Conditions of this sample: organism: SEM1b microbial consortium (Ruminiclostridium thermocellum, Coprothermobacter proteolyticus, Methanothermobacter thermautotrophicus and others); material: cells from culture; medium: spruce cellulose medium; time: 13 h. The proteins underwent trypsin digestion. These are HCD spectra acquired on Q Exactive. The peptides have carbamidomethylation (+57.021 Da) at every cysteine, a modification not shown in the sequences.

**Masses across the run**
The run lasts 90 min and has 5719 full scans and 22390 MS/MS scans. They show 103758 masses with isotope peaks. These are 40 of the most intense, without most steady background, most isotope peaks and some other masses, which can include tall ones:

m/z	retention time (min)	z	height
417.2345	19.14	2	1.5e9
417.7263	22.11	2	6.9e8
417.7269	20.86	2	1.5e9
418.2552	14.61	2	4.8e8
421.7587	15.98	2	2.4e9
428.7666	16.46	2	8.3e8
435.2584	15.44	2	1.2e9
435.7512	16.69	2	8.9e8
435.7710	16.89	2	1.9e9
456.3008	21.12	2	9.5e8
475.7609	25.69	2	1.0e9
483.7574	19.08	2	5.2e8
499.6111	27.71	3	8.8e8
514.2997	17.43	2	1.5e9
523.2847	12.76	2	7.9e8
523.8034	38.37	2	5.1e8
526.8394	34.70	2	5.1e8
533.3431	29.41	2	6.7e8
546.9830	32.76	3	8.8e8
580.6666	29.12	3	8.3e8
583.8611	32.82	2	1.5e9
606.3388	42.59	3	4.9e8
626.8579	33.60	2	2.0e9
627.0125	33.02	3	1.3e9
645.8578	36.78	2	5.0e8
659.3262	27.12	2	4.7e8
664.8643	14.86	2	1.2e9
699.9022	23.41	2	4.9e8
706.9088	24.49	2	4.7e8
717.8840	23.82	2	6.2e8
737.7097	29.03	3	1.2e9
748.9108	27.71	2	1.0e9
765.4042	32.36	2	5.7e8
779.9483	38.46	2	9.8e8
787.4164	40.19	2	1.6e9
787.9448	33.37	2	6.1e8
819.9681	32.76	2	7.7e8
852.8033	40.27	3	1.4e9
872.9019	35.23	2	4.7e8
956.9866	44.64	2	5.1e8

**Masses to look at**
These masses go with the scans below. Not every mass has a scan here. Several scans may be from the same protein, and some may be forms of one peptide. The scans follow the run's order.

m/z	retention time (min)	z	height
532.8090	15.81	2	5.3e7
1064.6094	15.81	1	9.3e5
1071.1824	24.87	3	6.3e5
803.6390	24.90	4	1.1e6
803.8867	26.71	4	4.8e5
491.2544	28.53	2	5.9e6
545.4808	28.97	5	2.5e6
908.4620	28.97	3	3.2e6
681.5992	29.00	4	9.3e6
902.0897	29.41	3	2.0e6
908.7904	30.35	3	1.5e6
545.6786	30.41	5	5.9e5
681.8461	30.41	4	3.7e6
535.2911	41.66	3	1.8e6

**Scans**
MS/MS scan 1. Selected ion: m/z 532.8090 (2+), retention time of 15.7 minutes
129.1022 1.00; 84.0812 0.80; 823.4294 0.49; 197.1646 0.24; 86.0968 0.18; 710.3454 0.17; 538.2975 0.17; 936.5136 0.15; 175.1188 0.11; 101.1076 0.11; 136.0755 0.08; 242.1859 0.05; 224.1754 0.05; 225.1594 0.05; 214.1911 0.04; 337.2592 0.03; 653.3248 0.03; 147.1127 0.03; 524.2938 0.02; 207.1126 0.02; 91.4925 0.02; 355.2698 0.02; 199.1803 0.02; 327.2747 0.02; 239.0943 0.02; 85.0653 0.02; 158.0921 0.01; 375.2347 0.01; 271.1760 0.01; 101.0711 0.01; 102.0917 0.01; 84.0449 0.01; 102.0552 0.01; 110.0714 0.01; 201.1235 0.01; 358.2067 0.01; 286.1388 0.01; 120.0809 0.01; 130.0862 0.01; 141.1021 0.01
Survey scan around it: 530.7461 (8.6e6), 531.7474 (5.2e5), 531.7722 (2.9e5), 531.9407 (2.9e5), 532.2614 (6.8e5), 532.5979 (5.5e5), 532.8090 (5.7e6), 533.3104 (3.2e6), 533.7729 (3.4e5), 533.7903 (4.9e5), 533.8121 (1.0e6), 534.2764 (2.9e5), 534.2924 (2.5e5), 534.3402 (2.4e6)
Putative peptide: KILGDYSIR, probability 99%
Peak labels: {"immonium K-NH3": 84.0812, "immonium L/I": 86.0968, "a1": 101.1076, "immonium Y": 136.0755, "y1-NH3": 158.0921, "y1": 175.1188, "int(SI)": 201.1235, "a2": 214.1911, "b2-H2O": 224.1754, "b2-NH3": 225.1594, "b2": 242.1859, "y2-NH3": 271.1760, "int(LGD)": 286.1388, "a3": 327.2747, "b3-H2O": 337.2592, "b3": 355.2698, "y3-NH3": 358.2067, "y3": 375.2347, "precursor-NH3²⁺": 524.2938, "y4": 538.2975, "y5": 653.3248, "y6": 710.3454, "y7": 823.4294, "y8": 936.5136}

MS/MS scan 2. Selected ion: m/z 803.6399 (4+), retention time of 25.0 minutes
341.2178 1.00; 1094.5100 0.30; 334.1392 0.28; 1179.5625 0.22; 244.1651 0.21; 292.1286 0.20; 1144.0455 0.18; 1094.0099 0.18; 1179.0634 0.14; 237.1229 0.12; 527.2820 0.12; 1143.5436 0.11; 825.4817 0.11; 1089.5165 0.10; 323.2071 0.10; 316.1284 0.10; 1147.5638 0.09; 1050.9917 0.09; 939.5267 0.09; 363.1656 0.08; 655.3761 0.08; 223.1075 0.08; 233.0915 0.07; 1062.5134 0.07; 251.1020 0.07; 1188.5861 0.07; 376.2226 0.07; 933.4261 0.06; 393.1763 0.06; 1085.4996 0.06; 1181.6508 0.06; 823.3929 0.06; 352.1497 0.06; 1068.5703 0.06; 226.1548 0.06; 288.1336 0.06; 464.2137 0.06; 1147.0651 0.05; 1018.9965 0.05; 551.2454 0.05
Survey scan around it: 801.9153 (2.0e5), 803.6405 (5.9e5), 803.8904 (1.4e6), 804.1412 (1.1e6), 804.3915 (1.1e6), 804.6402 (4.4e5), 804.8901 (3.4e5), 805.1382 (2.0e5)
Putative peptide: IVYSTYQAVSGAGHNGYM[+15.9949]DLENGLKGEPPK, probability 90%
Peak labels: {"int(YS-CO)": 223.1075, "y2-H2O": 226.1548, "int(YS-H2O)": 233.0915, "y2": 244.1651, "int(YS)": 251.1020, "int(YQ)": 292.1286, "y3-H2O": 323.2071, "int(YST-H2O)": 334.1392, "y3": 341.2178, "int(YST)": 352.1497, "int(YQA)": 363.1656, "b3": 376.2226, "int(TYQ)": 393.1763, "int(TYQA)": 464.2137, "y5": 527.2820, "y6": 655.3761, "y15-H2O²⁺": 823.3929, "y8": 825.4817, "y9": 939.5267, "y10": 1068.5703, "y21-NH3²⁺": 1085.4996, "y21²⁺": 1094.0099, "y21²⁺ 13C": 1094.5100, "y22²⁺": 1143.5436, "y22²⁺ 13C": 1144.0455, "y23-CH4SO²⁺": 1147.0651, "y23-CH4SO²⁺ 13C": 1147.5638, "y23²⁺": 1179.0634, "y23²⁺ 13C": 1179.5625, "y11": 1181.6508}

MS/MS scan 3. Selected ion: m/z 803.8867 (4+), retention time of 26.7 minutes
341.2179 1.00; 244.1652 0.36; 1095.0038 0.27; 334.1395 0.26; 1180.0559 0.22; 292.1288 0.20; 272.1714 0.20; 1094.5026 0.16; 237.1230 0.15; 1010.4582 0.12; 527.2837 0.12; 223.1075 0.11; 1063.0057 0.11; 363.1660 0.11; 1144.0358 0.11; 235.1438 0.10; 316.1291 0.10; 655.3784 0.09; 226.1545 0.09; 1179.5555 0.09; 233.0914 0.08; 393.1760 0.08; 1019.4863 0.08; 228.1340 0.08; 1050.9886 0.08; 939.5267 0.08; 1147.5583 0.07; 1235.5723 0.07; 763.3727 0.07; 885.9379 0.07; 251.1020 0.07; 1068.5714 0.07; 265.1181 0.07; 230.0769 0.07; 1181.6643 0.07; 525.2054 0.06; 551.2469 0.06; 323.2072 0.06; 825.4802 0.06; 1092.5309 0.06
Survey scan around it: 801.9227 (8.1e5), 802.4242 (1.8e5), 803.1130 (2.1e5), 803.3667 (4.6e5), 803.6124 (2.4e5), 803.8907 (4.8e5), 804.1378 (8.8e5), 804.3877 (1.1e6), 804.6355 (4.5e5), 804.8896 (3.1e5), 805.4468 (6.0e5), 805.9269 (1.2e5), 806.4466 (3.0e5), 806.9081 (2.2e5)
Against scan 2, the neutral mass is about 0.99 Da heavier. The peaks in common include that scan's y2, y3, y5, y6, y8, y9, y10 and y11. Shifted by that mass, divided by the ion's charge: scan 2's y21²⁺ to 1094.5026, y22²⁺ to 1144.0358, y23²⁺ to 1179.5555.
Putative peptide: IVYSTYQAVSGAGHN[+0.9840]GYM[+15.9949]DLENGLKGEPPK, probability 75%
Peak labels: {"int(YS-CO)": 223.1075, "y2-H2O": 226.1545, "int(YS-H2O)": 233.0914, "int(TY-CO)": 237.1230, "y2": 244.1652, "int(YS)": 251.1020, "int(TY)": 265.1181, "int(YQ)": 292.1288, "y3-H2O": 323.2072, "y3": 341.2179, "int(YQA)": 363.1660, "int(TYQ)": 393.1760, "y5": 527.2837, "y6": 655.3784, "y8": 825.4802, "y9": 939.5267, "y20²⁺": 1050.9886, "y10": 1068.5714, "y21²⁺": 1094.5026, "y21²⁺ 13C": 1095.0038, "y22²⁺": 1144.0358, "y23-CH4SO²⁺": 1147.5583, "y23²⁺": 1179.5555, "y23²⁺ 13C": 1180.0559, "y11": 1181.6643}

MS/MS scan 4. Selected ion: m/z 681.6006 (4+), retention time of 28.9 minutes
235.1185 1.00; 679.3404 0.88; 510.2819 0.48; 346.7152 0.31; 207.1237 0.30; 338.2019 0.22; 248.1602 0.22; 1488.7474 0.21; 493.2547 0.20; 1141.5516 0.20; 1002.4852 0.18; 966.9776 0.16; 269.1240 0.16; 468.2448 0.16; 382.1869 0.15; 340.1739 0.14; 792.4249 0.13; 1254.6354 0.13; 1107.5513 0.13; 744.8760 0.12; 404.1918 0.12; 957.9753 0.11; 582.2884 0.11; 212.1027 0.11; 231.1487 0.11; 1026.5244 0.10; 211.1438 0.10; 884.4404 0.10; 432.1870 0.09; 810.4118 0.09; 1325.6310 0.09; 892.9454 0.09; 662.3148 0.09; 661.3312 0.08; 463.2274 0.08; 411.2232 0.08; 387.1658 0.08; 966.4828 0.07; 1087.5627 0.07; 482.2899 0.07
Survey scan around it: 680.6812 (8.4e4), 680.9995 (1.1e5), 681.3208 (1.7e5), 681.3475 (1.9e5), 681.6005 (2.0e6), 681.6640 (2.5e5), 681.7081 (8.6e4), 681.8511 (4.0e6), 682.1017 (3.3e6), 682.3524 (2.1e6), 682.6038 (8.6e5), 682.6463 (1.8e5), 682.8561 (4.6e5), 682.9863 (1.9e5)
Putative peptide: KFPHPIAGNCLPHIDSFLPNGYTK, probability 99%
Peak labels: {"int(PH-CO)": 207.1237, "int(PI)": 211.1438, "int(PN)": 212.1027, "int(PH)": 235.1185, "y2": 248.1602, "int(PNG)": 269.1240, "y6²⁺": 340.1739, "int(FPH)": 382.1869, "y3": 411.2232, "int(PNGY)": 432.1870, "int(PHID)": 463.2274, "y4": 468.2448, "a4": 482.2899, "b4-NH3": 493.2547, "b4": 510.2819, "y5": 582.2884, "y6-H2O": 661.3312, "y6-NH3": 662.3148, "y6": 679.3404, "y13²⁺": 744.8760, "y7": 792.4249, "b16-NH3²⁺": 884.4404, "b16²⁺": 892.9454, "b17-NH3²⁺": 957.9753, "b17²⁺": 966.4828, "b17²⁺ 13C": 966.9776, "y18²⁺": 1002.4852, "y9": 1026.5244, "y20²⁺": 1107.5513, "y10": 1141.5516, "y11": 1254.6354, "y13": 1488.7474}

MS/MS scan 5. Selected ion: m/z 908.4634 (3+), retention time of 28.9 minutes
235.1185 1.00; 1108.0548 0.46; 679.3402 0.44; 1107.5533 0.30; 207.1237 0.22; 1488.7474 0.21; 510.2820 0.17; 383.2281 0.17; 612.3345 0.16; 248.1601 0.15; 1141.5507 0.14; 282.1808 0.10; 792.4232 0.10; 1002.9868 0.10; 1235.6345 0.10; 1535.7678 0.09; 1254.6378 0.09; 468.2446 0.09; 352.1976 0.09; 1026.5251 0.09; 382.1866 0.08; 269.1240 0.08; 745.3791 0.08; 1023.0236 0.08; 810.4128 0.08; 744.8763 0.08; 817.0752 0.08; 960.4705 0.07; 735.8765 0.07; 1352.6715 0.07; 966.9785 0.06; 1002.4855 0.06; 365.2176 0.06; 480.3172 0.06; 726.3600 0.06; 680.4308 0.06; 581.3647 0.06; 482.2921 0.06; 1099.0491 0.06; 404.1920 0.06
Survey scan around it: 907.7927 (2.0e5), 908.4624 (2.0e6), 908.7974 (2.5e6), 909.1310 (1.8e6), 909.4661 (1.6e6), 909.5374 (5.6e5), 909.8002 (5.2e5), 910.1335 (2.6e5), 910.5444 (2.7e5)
Same neutral mass as scan 4, at another charge and at about the same time. Shared peaks include scan 4's y7, y9, y10, y11, y13, y13²⁺, y18²⁺ and y20²⁺.
Putative peptide: KFPHPIAGNCLPHIDSFLPNGYTK, probability 90%
Peak labels: {"int(PH-CO)": 207.1237, "int(PH)": 235.1185, "y2": 248.1601, "int(PNG)": 269.1240, "int(PIA)": 282.1808, "b6-NH3²⁺": 352.1976, "int(FPH)": 382.1866, "y4": 468.2446, "b4": 510.2820, "y6": 679.3402, "y13-H2O²⁺": 735.8765, "y13²⁺": 744.8763, "y13²⁺ 13C": 745.3791, "y7": 792.4232, "y18²⁺": 1002.4855, "y18²⁺ 13C": 1002.9868, "b18²⁺": 1023.0236, "y9": 1026.5251, "y20-NH3²⁺": 1099.0491, "y20²⁺": 1107.5533, "y20²⁺ 13C": 1108.0548, "y10": 1141.5507, "b11": 1235.6345, "y11": 1254.6378, "y13": 1488.7474}

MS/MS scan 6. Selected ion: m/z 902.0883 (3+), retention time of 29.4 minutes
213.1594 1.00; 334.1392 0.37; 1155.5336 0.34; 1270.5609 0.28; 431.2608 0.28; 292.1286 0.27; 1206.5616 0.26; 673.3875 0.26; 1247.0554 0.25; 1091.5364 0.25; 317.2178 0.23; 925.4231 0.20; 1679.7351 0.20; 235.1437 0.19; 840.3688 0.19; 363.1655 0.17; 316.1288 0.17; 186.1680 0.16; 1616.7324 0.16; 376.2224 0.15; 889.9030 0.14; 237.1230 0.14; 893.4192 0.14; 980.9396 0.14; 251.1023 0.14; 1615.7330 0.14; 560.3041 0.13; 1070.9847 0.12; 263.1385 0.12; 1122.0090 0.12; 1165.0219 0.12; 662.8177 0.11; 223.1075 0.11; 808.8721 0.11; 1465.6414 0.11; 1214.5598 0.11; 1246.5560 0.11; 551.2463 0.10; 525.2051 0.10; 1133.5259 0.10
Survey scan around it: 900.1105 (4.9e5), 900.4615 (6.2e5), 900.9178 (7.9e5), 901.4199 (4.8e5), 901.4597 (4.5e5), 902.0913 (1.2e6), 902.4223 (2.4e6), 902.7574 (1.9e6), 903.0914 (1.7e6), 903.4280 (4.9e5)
Against scan 2, this peptide measures about 507.29 Da lighter. The peaks in common include scan 2's b3. Shifted by that mass, divided by the ion's charge: scan 2's y21²⁺ to 840.3688 (y16²⁺ here), y22²⁺ to 889.9030 (y17²⁺ here), y23²⁺ to 925.4231 (y18²⁺ here).
Putative peptide: IVYSTYQAVSGAGHN[+0.9840]GYM[+15.9949]DLENGLK, probability 98%
Peak labels: {"b2": 213.1594, "int(YS-CO)": 223.1075, "int(VY-CO)": 235.1437, "int(YS)": 251.1023, "int(VY)": 263.1385, "int(YQ)": 292.1286, "y3": 317.2178, "int(YQA)": 363.1655, "b3": 376.2224, "y4": 431.2608, "y5": 560.3041, "y6": 673.3875, "y16²⁺": 840.3688, "y17²⁺": 889.9030, "y18-CH4SO²⁺": 893.4192, "y18²⁺": 925.4231, "y19-NH3²⁺": 980.9396, "y20²⁺": 1070.9847, "y10-CH4SO": 1091.5364, "y10": 1155.5336, "y22²⁺": 1165.0219, "y11-CH4SO": 1206.5616, "y23-CH4SO²⁺": 1214.5598, "y23²⁺": 1246.5560, "y23²⁺ 13C": 1247.0554, "y11": 1270.5609, "y16-CH4SO": 1615.7330, "y16-CH4SO 13C": 1616.7324, "y16": 1679.7351}

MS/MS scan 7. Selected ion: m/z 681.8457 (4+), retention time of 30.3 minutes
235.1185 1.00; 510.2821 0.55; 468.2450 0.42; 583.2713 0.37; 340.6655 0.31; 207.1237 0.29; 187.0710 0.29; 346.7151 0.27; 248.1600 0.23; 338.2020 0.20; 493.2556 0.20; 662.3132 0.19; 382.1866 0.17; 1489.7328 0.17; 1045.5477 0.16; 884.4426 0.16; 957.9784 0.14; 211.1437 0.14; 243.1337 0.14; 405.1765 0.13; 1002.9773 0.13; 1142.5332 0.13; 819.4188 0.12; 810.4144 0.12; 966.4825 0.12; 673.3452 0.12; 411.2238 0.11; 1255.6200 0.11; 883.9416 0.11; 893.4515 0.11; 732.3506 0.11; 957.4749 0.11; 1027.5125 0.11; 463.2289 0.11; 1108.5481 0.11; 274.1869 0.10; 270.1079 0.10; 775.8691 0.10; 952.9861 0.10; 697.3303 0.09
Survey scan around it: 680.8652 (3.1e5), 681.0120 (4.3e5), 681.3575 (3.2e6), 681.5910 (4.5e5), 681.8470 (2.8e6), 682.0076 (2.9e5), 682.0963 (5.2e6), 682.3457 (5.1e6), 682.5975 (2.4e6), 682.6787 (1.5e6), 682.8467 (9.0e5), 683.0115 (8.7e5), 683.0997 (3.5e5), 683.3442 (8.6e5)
Against scan 4, the neutral mass is about 0.98 Da heavier. The peaks in common include scan 4's b4, b17²⁺, y2, y3 and y4. Shifted by that mass, divided by the ion's charge: that scan's y5 to 583.2713, y6²⁺ to 340.6655, y9 to 1027.5125, y10 to 1142.5332, y11 to 1255.6200.
Putative peptide: KFPHPIAGNCLPHIDSFLPN[+0.9840]GYTK, probability 99%
Peak labels: {"int(PH-CO)": 207.1237, "int(PI)": 211.1437, "int(PH)": 235.1185, "y2": 248.1600, "int(PN[+0.9840]G)": 270.1079, "y6²⁺": 340.6655, "int(FPH)": 382.1866, "y3": 411.2238, "int(PHID)": 463.2289, "y4": 468.2450, "b4-NH3": 493.2556, "b4": 510.2821, "y5": 583.2713, "y6-H2O": 662.3132, "int(PHIDSF)": 697.3303, "b16-H2O²⁺": 883.9416, "b16-NH3²⁺": 884.4426, "b17-H2O²⁺": 957.4749, "b17-H2O²⁺ 13C": 957.9784, "b17²⁺": 966.4825, "y18²⁺": 1002.9773, "y9": 1027.5125, "y10": 1142.5332, "y11": 1255.6200, "y13": 1489.7328}

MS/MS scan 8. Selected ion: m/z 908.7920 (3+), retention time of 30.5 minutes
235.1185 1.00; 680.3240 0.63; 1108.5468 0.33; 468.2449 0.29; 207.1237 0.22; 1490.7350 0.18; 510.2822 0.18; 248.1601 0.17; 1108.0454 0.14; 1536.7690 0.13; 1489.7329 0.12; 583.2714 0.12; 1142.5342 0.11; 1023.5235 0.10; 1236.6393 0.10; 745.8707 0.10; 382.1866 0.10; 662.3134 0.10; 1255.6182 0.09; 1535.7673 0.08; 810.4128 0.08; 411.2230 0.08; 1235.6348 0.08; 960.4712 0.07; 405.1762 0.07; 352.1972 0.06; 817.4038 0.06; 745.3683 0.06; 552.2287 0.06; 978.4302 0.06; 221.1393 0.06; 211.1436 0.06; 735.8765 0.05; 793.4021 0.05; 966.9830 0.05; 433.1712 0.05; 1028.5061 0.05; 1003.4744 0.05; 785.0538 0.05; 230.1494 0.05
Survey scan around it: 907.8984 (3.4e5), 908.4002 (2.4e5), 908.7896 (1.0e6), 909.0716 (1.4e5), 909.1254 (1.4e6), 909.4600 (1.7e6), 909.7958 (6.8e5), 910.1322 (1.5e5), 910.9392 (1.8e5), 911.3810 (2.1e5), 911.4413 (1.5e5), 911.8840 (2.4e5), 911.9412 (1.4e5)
Same neutral mass as scan 7, at another charge and at about the same time. Recurring here: scan 7's b4, y2, y3, y4, y5, y10, y11 and y13.
Putative peptide: KFPHPIAGNCLPHIDSFLPN[+0.9840]GYTK, probability 90%
Peak labels: {"int(PH-CO)": 207.1237, "int(PI)": 211.1436, "y2-H2O": 230.1494, "int(PH)": 235.1185, "y2": 248.1601, "b6-NH3²⁺": 352.1972, "int(FPH)": 382.1866, "y3": 411.2230, "int(PN[+0.9840]GY)": 433.1712, "y4": 468.2449, "b4": 510.2822, "y5": 583.2714, "y6-H2O": 662.3134, "y6": 680.3240, "y13²⁺": 745.3683, "y13²⁺ 13C": 745.8707, "y7": 793.4021, "y20²⁺": 1108.0454, "y20²⁺ 13C": 1108.5468, "y10": 1142.5342, "b11": 1235.6348, "b11 13C": 1236.6393, "y11": 1255.6182, "y13": 1489.7329, "y13 13C": 1490.7350}

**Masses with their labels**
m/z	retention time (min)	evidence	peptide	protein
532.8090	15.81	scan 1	KILGDYSIR	asd
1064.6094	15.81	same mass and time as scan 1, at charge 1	KILGDYSIR	asd
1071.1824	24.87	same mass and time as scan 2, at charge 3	IVYSTYQAVSGAGHNGYM[+15.9949]DLENGLKGEPPK	asd
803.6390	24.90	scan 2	IVYSTYQAVSGAGHNGYM[+15.9949]DLENGLKGEPPK	asd
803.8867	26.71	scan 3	IVYSTYQAVSGAGHN[+0.9840]GYM[+15.9949]DLENGLKGEPPK (uncertain)	asd, if the peptide is right
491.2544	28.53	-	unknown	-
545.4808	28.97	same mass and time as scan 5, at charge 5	KFPHPIAGNCLPHIDSFLPNGYTK	asd
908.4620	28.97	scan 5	KFPHPIAGNCLPHIDSFLPNGYTK	asd
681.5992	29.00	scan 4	KFPHPIAGNCLPHIDSFLPNGYTK	asd
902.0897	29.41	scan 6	IVYSTYQAVSGAGHN[+0.9840]GYM[+15.9949]DLENGLK	asd
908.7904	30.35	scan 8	KFPHPIAGNCLPHIDSFLPN[+0.9840]GYTK	asd
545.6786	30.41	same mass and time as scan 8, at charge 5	KFPHPIAGNCLPHIDSFLPN[+0.9840]GYTK	asd
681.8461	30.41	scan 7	KFPHPIAGNCLPHIDSFLPN[+0.9840]GYTK	asd
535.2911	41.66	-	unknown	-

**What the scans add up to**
- Scans 1, 2, 4, 5, 6, 7 and 8: 4 peptides of Aspartate-semialdehyde dehydrogenase (asd, A3DE16, Acetivibrio thermocellus). These scans cover residues 151-204 and 215-223 of its 332 residues. Scan 3 may belong here too.